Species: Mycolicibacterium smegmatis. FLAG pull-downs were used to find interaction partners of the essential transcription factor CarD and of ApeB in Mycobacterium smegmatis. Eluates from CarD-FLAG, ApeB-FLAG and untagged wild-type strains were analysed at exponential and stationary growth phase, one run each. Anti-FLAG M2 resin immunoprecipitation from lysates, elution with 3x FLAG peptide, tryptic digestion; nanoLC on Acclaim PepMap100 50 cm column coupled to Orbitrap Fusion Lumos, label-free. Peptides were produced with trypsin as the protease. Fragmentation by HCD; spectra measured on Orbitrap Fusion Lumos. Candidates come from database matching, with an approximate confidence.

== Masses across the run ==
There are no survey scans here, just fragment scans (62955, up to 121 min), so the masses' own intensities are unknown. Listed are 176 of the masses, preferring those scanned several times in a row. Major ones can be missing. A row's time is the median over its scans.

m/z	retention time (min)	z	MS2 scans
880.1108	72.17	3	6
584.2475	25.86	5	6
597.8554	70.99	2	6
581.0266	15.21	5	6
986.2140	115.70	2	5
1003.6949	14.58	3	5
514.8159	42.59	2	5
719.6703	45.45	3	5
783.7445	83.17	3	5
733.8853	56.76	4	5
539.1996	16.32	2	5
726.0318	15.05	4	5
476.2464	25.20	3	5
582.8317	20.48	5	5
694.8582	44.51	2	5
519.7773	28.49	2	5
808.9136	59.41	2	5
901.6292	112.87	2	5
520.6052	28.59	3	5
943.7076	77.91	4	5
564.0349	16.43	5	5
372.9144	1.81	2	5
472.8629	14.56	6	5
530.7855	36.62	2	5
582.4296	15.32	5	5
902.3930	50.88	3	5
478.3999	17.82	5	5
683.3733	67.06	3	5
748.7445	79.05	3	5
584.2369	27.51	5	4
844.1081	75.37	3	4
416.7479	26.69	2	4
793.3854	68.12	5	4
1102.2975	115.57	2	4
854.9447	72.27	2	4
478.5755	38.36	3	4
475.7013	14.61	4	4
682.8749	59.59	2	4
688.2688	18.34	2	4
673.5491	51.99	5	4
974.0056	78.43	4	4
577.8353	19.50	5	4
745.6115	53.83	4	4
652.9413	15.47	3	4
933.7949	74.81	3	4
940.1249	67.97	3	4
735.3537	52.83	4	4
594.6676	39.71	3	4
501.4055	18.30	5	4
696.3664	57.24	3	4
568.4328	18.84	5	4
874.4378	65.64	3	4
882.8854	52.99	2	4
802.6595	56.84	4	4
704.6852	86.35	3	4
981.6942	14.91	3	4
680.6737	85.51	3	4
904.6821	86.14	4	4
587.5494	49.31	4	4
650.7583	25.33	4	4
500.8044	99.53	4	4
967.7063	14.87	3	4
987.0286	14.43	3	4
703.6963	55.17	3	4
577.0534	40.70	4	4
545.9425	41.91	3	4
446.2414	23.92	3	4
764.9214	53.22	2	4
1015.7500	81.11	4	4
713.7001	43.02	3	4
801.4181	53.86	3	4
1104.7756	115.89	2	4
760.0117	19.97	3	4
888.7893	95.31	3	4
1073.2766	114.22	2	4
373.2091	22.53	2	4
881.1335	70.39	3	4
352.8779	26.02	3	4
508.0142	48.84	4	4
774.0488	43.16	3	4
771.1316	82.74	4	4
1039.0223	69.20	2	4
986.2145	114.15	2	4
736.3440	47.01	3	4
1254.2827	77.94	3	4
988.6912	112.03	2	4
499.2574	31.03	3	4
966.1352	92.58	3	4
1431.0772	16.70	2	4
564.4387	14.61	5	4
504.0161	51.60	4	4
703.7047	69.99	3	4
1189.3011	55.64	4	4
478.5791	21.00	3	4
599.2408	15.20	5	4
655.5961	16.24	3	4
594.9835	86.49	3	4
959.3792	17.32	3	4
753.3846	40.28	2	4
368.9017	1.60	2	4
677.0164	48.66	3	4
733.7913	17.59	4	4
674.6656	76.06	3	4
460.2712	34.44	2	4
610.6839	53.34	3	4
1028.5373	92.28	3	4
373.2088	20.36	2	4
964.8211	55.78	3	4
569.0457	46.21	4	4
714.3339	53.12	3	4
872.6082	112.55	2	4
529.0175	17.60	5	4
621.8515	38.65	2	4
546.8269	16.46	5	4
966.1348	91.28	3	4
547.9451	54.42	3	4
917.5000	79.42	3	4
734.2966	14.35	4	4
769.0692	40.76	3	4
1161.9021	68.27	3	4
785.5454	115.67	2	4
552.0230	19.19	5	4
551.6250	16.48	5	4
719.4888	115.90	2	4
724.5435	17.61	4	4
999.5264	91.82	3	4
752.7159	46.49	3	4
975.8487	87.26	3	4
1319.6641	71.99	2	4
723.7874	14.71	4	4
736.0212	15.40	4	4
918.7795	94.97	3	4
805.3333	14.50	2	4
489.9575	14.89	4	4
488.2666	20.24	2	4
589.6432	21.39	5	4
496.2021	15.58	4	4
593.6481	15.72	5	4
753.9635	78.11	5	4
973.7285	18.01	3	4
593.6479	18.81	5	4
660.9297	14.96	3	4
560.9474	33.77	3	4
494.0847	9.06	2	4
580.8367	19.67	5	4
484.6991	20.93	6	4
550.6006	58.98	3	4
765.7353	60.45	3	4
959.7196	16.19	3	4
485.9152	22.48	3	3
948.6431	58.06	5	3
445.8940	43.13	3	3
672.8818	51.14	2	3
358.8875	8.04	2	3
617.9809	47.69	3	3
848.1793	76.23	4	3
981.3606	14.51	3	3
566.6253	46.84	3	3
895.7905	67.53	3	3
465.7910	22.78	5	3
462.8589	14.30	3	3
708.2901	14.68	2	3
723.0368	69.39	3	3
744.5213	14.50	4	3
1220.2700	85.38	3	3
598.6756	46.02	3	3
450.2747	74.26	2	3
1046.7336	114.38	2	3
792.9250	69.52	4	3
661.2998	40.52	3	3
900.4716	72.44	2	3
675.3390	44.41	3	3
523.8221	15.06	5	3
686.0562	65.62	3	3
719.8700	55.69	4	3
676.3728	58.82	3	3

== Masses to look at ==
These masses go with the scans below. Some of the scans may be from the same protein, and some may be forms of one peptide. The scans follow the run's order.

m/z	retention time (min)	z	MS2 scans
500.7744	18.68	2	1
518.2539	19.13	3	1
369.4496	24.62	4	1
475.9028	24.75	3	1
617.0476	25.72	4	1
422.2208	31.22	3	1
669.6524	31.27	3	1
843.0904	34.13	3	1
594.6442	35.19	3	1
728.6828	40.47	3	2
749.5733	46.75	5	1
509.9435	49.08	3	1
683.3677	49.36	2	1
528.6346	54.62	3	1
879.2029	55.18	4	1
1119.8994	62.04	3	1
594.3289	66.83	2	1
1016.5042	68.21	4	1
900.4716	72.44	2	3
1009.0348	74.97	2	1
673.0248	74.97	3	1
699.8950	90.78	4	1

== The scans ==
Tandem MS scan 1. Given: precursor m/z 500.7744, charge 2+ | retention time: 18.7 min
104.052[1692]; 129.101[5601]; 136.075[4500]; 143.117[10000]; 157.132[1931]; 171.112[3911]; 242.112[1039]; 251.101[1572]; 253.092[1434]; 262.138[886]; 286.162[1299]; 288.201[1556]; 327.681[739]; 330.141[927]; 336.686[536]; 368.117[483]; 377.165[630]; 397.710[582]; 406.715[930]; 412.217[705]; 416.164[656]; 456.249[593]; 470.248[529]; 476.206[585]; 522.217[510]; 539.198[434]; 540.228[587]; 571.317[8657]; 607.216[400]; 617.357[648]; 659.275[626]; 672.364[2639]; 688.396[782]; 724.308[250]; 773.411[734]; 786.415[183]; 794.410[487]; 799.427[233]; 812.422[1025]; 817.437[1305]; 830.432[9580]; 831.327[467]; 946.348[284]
Fragment ions: 143.117: a2+, 171.112: b2+, 286.162: y5++, 288.201: y2+, 327.681: y6-H2O++, 336.686: y6++, 406.715: y8-H2O++, 412.217: b5-H2O+, 571.317: y5+, 672.364: y6+, 773.411: y7+, 812.422: y8-H2O+, 830.432: y8+
Putative peptide: AVGTTPGELR
Match probability: 99%

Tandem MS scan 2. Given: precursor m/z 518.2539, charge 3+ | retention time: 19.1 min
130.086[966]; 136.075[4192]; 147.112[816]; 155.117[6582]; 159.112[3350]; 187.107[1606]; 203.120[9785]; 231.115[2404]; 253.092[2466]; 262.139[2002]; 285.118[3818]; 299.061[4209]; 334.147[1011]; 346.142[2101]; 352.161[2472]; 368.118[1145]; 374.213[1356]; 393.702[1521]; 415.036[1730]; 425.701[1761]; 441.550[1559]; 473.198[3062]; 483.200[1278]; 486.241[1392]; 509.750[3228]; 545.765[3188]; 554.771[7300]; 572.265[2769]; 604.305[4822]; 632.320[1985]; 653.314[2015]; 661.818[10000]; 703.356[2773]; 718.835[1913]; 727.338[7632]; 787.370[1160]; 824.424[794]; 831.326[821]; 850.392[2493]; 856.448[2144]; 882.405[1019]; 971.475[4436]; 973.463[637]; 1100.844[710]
Fragment ions: 159.112: internal VS-CO, 187.107: internal VS, 203.120: a2+, 231.115: b2+, 253.092: internal HD, 285.118: y2+, 346.142: b3+, 352.161: internal DVH, 441.550: y12+++, 473.198: y4+, 483.200: internal MDVH, 486.241: y9++, 545.765: y10-H2O++, 554.771: y10++, 572.265: y5+, 604.305: y11++, 661.818: y12++, 727.338: y13++, 856.448: y8+, 882.405: b8+, 971.475: y9+
Putative peptide: VMDVHDGKVVSTHE
Match probability: 99%

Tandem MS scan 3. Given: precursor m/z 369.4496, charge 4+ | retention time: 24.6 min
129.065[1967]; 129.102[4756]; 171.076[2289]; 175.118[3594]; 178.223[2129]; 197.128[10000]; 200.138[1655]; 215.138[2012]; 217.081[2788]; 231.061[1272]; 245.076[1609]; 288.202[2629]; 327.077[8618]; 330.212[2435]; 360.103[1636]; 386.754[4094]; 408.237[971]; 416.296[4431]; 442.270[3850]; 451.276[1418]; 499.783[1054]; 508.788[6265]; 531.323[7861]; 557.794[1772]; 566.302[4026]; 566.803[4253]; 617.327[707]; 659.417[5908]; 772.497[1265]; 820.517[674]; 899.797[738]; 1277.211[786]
Fragment ions: 175.118: y1+, 200.138: y3-NH3++, 215.138: a2+, 217.081: internal TD, 231.061: internal DD, 245.076: internal DE, 288.202: y2+, 330.212: y5++, 360.103: internal DDE, 386.754: y6++, 416.296: y3+, 442.270: y7-H2O++, 451.276: y7++, 499.783: y8-H2O++, 508.788: y8++, 531.323: y4+, 557.794: y9-NH3++, 566.302: y9++, 566.803: y9++ M+1, 659.417: y5+, 772.497: y6+
Putative peptide: ELTDDELKDKLR
Match probability: 99%

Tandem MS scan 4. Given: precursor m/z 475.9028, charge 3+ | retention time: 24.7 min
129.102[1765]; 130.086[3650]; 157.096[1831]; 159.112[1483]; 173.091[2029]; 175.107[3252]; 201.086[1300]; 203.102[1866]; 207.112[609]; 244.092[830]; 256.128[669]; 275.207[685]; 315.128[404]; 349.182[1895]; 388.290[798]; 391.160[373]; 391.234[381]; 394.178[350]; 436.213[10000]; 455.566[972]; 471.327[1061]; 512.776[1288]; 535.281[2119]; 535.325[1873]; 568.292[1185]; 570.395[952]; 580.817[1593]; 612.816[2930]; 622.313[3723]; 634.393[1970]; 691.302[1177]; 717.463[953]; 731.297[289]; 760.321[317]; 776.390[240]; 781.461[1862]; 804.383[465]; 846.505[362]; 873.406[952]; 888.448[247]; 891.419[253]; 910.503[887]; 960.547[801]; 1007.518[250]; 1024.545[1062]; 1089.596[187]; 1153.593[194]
Fragment ions: 256.128: b3+, 349.182: y3+, 436.213: y4+, 535.281: y5+, 622.313: y6+, 691.302: b8+, 776.390: a9+, 804.383: b9+, 873.406: b10-H2O+, 888.448: y10-H2O+, 891.419: b10+
Putative peptide: APSTYGGGLSVSSSR
Match probability: 90%
Apparently also in the isolation window: TTAENEFVM(+15.99)LKK/3 at m/z 476.25, with 203.102: b2+, 275.207: y2+, 388.290: y3+, 535.325: y4+, 634.393: y5+, 781.461: y6+, 910.503: y7+, 1024.545: y8+, 1153.593: y9+

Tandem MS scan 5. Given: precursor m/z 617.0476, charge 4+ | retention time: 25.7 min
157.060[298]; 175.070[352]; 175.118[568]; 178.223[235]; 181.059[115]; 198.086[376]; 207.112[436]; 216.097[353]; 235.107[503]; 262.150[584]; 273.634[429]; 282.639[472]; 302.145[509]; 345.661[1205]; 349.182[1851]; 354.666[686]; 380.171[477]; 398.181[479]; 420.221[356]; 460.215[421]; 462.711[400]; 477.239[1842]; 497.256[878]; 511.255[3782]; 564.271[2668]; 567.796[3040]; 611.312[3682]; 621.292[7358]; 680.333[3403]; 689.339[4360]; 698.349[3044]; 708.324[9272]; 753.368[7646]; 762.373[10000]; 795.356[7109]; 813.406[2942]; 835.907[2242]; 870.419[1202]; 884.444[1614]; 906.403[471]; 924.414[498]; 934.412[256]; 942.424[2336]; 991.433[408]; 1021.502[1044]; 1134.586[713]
Fragment ions: 157.060: internal SS-H2O, 175.070: internal SS, 175.118: y1+, 198.086: internal SQ-H2O, 207.112: internal FS-CO, 216.097: internal SQ, 235.107: internal FS, 262.150: y2+, 273.634: y5-H2O++, 282.639: y5++, 302.145: y6-H2O++, 345.661: y7-H2O++, 349.182: y3+, 354.666: y7++, 398.181: y8++, 460.215: y4-NH3+, 462.711: y9-H2O++, 477.239: y4+, 511.255: b9++, 564.271: y5+, 567.796: b10++, 611.312: b11++, 621.292: y6+, 689.339: b13-H2O++, 698.349: b13++, 708.324: y7+, 753.368: b14-H2O++, 762.373: b14++, 795.356: y8+, 813.406: b7+, 835.907: b15++, 870.419: b16-H2O++, 884.444: b8+, 924.414: y9-H2O+, 942.424: y9+, 1021.502: b9+, 1134.586: b10+
Putative peptide: RLLEGEDAHLSSSQFSSGSQSSR
Match probability: 99%

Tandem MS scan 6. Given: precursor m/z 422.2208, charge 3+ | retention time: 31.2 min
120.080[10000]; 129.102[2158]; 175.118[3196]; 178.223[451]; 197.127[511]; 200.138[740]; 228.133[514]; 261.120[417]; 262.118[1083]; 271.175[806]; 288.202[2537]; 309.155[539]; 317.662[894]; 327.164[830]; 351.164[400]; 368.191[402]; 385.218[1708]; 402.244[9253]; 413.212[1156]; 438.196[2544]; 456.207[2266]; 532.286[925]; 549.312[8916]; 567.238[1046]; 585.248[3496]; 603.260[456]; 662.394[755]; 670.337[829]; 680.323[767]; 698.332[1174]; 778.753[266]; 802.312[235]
Fragment ions: 120.080: imm. F, 175.118: y1+, 200.138: internal NL-CO, 228.133: internal NL, 262.118: internal FN, 271.175: y2-NH3+, 288.202: y2+, 327.164: b3-H2O+, 385.218: y3-NH3+, 402.244: y3+, 456.207: b4-H2O+, 532.286: y4-NH3+, 549.312: y4+, 585.248: b5-H2O+, 603.260: b5+, 662.394: y5+, 698.332: b6-H2O+
Putative peptide: ESKEELFNLR
Match probability: 99%

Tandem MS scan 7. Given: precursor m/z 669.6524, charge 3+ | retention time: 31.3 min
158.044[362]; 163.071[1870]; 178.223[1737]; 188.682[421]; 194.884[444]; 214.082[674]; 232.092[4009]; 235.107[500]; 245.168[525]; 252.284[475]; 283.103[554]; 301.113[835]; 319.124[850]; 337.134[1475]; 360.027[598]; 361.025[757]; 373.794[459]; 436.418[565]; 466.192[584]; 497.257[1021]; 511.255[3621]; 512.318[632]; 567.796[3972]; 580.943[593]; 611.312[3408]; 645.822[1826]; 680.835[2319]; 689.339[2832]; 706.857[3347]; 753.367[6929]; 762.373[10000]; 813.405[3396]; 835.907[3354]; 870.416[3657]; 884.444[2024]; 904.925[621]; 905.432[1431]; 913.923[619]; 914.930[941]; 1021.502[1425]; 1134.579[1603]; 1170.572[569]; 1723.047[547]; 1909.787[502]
Compared with scan 5, this peptide measures about 458.23 Da lighter. The peaks in common include scan 5's b8+, b9+, b9++, b10+, b10++, b11++, b14++ and b15++. Shifted by that mass: that scan's y6+ to 163.071 (y2+ here), y8+ to 337.134 (y4+ here).
Fragment ions: 163.071: y2+, 232.092: y3-H2O+, 235.107: internal FS, 319.124: y4-H2O+, 337.134: y4+, 466.192: y5-H2O+, 511.255: b9++, 512.318: b4+, 567.796: b10++, 611.312: b11++, 645.822: b12-H2O++, 689.339: b13-H2O++, 753.367: b14-H2O++, 762.373: b14++, 813.405: b7+, 835.907: b15++, 870.416: b16-H2O++, 884.444: b8+, 1021.502: b9+, 1134.579: b10+
Putative peptide: RLLEGEDAHLSSSQFSSGS
Match probability: 99%

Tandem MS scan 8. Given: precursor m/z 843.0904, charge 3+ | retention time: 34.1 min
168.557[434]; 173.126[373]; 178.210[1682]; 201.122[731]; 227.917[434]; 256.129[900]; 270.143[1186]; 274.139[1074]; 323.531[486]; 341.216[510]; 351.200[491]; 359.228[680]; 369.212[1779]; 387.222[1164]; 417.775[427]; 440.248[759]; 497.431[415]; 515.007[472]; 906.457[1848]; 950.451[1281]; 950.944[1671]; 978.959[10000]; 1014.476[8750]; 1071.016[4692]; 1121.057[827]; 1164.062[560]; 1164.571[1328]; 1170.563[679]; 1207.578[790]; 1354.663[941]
Fragment ions: 173.126: a2+, 201.122: b2+, 256.129: internal APS, 270.143: b3-H2O+, 274.139: internal SSV, 341.216: internal VLAG, 359.228: a4+, 369.212: b4-H2O+, 387.222: b4+, 906.457: y10+, 950.451: y19++, 978.959: y20++, 1014.476: y21++, 1071.016: y22++, 1164.062: y24++, 1164.571: y24++ M+1, 1170.563: y12+, 1207.578: y25++, 1354.663: y14+
Putative peptide: ISSVLAGGSC(+57.02)R(+14.02)APSTYGGGLSVSSSR
Match probability: 35%

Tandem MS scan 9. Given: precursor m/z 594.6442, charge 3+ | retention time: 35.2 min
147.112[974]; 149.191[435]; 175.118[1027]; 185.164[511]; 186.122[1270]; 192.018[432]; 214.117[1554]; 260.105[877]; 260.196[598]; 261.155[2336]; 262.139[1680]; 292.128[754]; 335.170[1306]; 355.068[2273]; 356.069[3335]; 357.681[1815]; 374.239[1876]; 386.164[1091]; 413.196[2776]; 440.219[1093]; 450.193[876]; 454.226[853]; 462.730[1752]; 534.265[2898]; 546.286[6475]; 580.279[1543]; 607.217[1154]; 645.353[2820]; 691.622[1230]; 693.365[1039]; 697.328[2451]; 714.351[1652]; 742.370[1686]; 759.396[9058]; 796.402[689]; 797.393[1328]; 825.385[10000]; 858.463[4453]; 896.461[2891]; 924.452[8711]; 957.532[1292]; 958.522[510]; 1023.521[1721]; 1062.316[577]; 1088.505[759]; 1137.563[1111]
Fragment ions: none
Putative peptide: not identified

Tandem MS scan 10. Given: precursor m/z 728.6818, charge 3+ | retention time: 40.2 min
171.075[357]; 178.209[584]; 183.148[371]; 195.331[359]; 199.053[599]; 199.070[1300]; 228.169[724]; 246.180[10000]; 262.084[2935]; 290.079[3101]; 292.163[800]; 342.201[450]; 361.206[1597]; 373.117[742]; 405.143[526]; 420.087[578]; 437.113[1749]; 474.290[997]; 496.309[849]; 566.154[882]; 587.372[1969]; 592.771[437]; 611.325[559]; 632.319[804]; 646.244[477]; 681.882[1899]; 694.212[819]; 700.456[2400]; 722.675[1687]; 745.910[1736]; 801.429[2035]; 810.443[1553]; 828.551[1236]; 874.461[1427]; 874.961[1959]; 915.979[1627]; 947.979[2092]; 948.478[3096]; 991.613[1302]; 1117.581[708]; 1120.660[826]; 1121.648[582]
Fragment ions: 228.169: y2-H2O+, 246.180: y2+, 262.084: a2+, 290.079: b2+, 292.163: internal YK, 342.201: internal LLD, 361.206: y3+, 373.117: b3-CH4SO+, 405.143: internal M(+15.99)EQ, 437.113: b3+, 474.290: y4+, 496.309: y8++, 566.154: b4+, 587.372: y5+, 632.319: y15+++, 681.882: y11++, 694.212: b5+, 700.456: y6+, 722.675: precursor-H2O+++, 745.910: y12++, 801.429: y13-NH3++, 828.551: y7+, 874.461: y14++, 874.961: y14++ M+1, 915.979: y15-CH4SO++, 947.979: y15++, 948.478: y15++ M+1, 991.613: y8+, 1120.660: y9+
Putative peptide: C(+57.02)EM(+15.99)EQQNQEYKILLDVK
Match probability: 99%

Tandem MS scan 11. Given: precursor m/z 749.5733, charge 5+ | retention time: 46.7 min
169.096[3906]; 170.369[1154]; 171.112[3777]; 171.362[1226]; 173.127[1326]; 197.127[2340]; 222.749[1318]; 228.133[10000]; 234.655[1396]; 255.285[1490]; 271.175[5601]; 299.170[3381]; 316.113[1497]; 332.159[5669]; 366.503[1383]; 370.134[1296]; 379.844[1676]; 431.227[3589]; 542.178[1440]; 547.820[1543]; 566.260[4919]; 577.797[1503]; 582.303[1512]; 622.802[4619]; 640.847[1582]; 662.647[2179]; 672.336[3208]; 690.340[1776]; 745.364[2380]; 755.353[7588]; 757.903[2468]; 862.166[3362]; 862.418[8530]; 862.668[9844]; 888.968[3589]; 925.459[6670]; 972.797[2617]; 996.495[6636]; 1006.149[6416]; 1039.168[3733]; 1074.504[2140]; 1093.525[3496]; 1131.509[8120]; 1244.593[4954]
Fragment ions: 171.112: b2+, 228.133: b3+, 271.175: a4+, 299.170: b4+, 332.159: internal PAY, 431.227: internal PAYV, 566.260: y11++, 582.303: y6+, 622.802: y12++, 672.336: y13++, 745.364: y7+, 972.797: y28+++, 1131.509: y11+, 1244.593: y12+
Putative peptide: GLGAPAYVVTSTGPDHDKEFSATVVIGEAEYGHGVGR
Match probability: 90%

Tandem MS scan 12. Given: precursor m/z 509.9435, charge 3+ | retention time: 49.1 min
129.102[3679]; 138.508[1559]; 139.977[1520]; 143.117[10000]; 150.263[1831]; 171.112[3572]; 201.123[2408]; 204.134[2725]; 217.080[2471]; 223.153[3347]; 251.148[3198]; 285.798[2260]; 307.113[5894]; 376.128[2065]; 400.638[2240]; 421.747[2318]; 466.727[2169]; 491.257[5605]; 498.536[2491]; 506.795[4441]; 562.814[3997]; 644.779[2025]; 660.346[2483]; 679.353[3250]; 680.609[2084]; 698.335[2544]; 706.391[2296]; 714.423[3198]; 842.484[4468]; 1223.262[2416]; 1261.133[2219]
Fragment ions: 129.102: y1-H2O+, 143.117: a2+, 171.112: b2+, 204.134: y2+, 421.747: y8++, 506.795: y10++, 562.814: y11-NH3++, 679.353: y13++, 714.423: y6+, 842.484: y8+
Putative peptide: GLTDEGLGAHLFLGK
Match probability: 90%

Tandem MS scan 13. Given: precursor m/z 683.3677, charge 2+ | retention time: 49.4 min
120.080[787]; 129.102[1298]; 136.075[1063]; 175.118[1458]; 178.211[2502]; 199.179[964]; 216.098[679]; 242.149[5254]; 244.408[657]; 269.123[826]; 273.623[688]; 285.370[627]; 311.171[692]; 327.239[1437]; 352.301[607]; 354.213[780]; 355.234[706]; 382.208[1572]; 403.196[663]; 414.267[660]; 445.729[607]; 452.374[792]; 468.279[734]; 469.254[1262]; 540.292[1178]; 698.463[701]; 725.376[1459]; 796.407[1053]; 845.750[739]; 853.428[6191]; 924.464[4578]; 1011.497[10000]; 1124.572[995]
Fragment ions: 120.080: imm. F, 175.118: y1+, 216.098: internal SAG, 242.149: b3+, 327.239: a4+, 355.234: b4+, 469.254: y3+, 540.292: y4+, 725.376: y6+, 796.407: y7+, 853.428: y8+, 924.464: y9+, 1011.497: y10+, 1124.572: y11+
Putative peptide: AGLISAGANAAFFR
Match probability: 99%

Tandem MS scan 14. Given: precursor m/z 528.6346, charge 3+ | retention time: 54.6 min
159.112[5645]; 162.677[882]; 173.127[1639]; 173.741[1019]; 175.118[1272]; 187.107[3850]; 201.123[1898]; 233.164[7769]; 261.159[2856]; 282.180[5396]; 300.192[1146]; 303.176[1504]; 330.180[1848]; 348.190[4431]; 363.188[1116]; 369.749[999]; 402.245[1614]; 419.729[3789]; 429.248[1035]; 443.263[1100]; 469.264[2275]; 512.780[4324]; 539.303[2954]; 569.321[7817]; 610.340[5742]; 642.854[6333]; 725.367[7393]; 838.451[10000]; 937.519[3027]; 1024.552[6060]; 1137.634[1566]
Fragment ions: 159.112: a2+, 173.127: internal SI-CO, 175.118: y1+, 187.107: b2+, 201.123: internal SI, 233.164: internal IF-CO, 261.159: internal IF, 282.180: b3-H2O+, 300.192: b3+, 303.176: y2+, 330.180: internal SIF-H2O, 348.190: internal SIF, 363.188: y6++, 402.245: y3+, 419.729: y7++, 429.248: b4-H2O+, 469.264: y8++, 512.780: y9++, 539.303: y4+, 569.321: y10++, 610.340: y5+, 642.854: y11++, 725.367: y6+, 838.451: y7+, 937.519: y8+, 1024.552: y9+, 1137.634: y10+
Putative peptide: VSIFLSVLDAHVQR
Match probability: 99%

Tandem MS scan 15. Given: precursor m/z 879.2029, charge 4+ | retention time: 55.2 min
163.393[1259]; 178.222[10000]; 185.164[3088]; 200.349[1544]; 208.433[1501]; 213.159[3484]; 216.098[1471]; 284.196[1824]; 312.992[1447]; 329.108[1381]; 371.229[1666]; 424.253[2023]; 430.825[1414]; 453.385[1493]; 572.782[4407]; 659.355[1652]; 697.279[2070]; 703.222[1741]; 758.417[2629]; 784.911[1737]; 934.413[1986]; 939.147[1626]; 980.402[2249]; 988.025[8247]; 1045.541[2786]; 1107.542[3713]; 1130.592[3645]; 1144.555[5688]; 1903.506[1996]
Fragment ions: 185.164: a2+, 213.159: b2+, 284.196: b3+, 371.229: b4+, 424.253: b5-H2O+, 758.417: y7+, 988.025: y19++, 1045.541: y20++, 1107.542: y10+, 1130.592: y22++
Putative peptide: VIASAAANAQNNEGLDPSTLVVATVYADEGPTAKR
Match probability: 60%

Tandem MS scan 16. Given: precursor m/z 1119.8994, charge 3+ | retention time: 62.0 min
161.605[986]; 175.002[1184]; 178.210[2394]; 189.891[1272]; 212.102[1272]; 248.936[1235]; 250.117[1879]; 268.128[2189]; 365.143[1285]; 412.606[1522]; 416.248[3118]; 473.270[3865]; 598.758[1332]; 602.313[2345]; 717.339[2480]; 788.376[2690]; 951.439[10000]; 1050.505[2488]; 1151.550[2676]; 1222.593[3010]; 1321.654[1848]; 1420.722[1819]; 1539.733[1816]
Fragment ions: 416.248: y4+, 473.270: y5+, 602.313: y6+, 717.339: y7+, 788.376: y8+, 951.439: y9+, 1050.505: y10+, 1151.550: y11+, 1222.593: y12+, 1321.654: y13+, 1420.722: y14+, 1539.733: b16+
Putative peptide: VIASAAANAQNNEGLDPSTLVVATVYADEGPTAK
Match probability: 90%

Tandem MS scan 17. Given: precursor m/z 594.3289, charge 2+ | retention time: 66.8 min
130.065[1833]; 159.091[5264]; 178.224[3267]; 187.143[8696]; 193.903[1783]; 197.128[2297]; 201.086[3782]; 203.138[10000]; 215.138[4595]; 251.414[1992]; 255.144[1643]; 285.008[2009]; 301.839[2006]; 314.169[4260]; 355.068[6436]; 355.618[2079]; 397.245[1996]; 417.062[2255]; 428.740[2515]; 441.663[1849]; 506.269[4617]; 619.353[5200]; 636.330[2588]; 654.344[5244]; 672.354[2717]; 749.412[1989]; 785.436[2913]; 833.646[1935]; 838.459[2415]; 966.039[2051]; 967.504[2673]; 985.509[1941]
Fragment ions: 187.143: a2+, 197.128: b2-H2O+, 201.086: internal AE, 203.138: y2+, 215.138: b2+, 314.169: y3-H2O+, 654.344: b7-H2O+, 672.354: b7+, 785.436: b8+, 838.459: b9-H2O+, 967.504: b10-H2O+, 985.509: b10+
Putative peptide: TLAGETVLAELA
Match probability: 90%

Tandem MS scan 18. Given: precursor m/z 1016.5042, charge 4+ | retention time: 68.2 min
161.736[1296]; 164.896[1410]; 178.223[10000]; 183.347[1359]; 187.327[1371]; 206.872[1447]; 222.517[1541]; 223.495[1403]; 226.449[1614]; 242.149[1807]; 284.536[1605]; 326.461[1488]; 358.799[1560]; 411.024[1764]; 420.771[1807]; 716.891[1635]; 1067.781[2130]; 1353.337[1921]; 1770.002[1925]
Fragment ions: none
Putative peptide: not identified

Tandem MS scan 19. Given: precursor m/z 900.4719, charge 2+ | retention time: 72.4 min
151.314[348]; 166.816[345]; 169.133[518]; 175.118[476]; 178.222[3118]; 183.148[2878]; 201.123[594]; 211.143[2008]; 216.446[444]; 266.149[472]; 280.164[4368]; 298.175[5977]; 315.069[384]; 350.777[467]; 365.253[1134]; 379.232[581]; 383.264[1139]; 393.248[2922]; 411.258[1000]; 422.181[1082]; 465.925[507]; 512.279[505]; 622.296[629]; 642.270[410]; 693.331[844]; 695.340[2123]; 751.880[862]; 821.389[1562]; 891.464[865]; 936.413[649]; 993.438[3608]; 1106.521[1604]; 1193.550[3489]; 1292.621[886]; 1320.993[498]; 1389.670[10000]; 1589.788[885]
Fragment ions: 175.118: y1+, 183.148: a2+, 201.123: internal LS, 211.143: b2+, 280.164: b3-H2O+, 298.175: b3+, 383.264: a4+, 393.248: b4-H2O+, 411.258: b4+, 422.181: y3+, 622.296: y5+, 693.331: y6+, 695.340: y13++, 751.880: y14++, 821.389: y7+, 891.464: precursor-H2O++, 936.413: y8+, 993.438: y9+, 1106.521: y10+, 1193.550: y11+, 1292.621: y12+, 1389.670: y13+, 1589.788: y15+
Putative peptide: PLSLPVSLGDQASISC(+57.02)R
Match probability: 99%

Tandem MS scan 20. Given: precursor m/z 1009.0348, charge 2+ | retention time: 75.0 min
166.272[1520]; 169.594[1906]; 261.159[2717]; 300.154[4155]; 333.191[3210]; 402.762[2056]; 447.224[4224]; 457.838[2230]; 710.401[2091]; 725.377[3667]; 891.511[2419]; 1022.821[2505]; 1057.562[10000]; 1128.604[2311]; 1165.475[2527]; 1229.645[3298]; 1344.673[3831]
Fragment ions: 261.159: b2+, 300.154: internal GEL, 333.191: y2+, 447.224: b4+, 1057.562: b10+, 1128.604: y11+, 1229.645: y12+, 1344.673: y13+
Putative peptide: LFGELLDTAPTLGAGLDWK
Match probability: 90%

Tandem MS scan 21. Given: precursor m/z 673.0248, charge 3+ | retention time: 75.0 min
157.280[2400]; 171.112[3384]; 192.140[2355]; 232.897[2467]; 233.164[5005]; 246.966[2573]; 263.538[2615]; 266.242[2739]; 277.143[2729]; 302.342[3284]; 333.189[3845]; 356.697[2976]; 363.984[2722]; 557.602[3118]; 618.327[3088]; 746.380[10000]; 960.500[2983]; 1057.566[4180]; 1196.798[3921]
Fragment ions: 171.112: internal LG, 233.164: a2+, 333.189: y2+, 618.327: y5+, 746.380: y7+, 960.500: b9+, 1057.566: b10+
Putative peptide: LFGELLDTAPTLGAGLDWK
Match probability: 90%

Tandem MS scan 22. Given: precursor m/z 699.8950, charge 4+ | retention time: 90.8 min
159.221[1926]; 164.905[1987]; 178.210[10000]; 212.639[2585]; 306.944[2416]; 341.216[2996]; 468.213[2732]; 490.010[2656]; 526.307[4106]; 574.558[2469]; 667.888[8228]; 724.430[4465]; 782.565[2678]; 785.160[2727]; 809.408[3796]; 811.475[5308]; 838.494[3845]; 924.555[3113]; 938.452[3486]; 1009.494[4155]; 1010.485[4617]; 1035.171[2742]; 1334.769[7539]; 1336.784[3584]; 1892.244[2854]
Fragment ions: 341.216: internal ALGV, 526.307: y4+, 667.888: y12++, 724.430: y13++, 809.408: b8+, 811.475: y7+, 924.555: y8+, 938.452: b9+, 1009.494: b10+, 1334.769: y12+
Putative peptide: TDSHAALLEALGVALPAELLTIALTHR
Match probability: 90%

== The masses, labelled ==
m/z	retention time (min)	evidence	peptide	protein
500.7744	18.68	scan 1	AVGTTPGELR	rpmC
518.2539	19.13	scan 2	VMDVHDGKVVSTHE	KRT14 of Homo sapiens (or a close relative), a contaminant
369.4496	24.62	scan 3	ELTDDELKDKLR	rpmC
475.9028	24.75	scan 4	APSTYGGGLSVSSSR	KRT14 of Homo sapiens (or a close relative), a contaminant
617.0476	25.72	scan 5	RLLEGEDAHLSSSQFSSGSQSSR	KRT14 of Homo sapiens (or a close relative), a contaminant
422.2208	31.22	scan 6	ESKEELFNLR	rpmC
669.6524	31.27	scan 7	RLLEGEDAHLSSSQFSSGS	KRT14 of Homo sapiens (or a close relative), a contaminant
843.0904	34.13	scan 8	ISSVLAGGSC(+57.02)R(+14.02)APSTYGGGLSVSSSR (only a guess)	KRT14 of Homo sapiens (or a close relative), a contaminant, if the peptide is right
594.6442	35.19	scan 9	unknown	-
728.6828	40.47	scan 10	C(+57.02)EM(+15.99)EQQNQEYKILLDVK	KRT14 of Homo sapiens (or a close relative), a contaminant
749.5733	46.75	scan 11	GLGAPAYVVTSTGPDHDKEFSATVVIGEAEYGHGVGR	rnc
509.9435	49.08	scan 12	GLTDEGLGAHLFLGK	rnc
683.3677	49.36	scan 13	AGLISAGANAAFFR	psd
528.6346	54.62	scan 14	VSIFLSVLDAHVQR	psd
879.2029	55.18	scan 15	VIASAAANAQNNEGLDPSTLVVATVYADEGPTAKR (uncertain)	rplV, if the peptide is right
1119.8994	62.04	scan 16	VIASAAANAQNNEGLDPSTLVVATVYADEGPTAK	rplV
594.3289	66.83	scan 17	TLAGETVLAELA	psd
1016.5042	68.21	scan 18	unknown	-
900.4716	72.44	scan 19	PLSLPVSLGDQASISC(+57.02)R	-
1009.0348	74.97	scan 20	LFGELLDTAPTLGAGLDWK	rnc
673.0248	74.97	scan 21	LFGELLDTAPTLGAGLDWK	rnc
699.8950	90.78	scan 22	TDSHAALLEALGVALPAELLTIALTHR	rnc

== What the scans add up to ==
- Scans 1, 3 and 6: 3 peptides of Large ribosomal subunit protein uL29 (rpmC, A0QSD9). These scans cover residues 2-33 of its 77 residues.
- Scans 2, 4, 5, 7 and 10: 5 peptides of Keratin, type I cytoskeletal 14 (KRT14, P02533, Homo sapiens), a common contaminant. These scans cover residues 42-56, 389-405, 417-439 and 452-465 of its 472 residues. Scan 8 may belong here too.
- Scans 11, 12, 20, 21 and 22: 4 peptides of Ribonuclease 3 (rnc, A0QV20). These scans cover residues 2-28, 90-104, 145-163 and 174-210 of its 230 residues.
- Scans 13, 14 and 17: 3 peptides of Phosphatidylserine decarboxylase proenzyme (psd, A0QQS6). These scans cover residues 52-65, 108-121 and 221-232 of its 232 residues.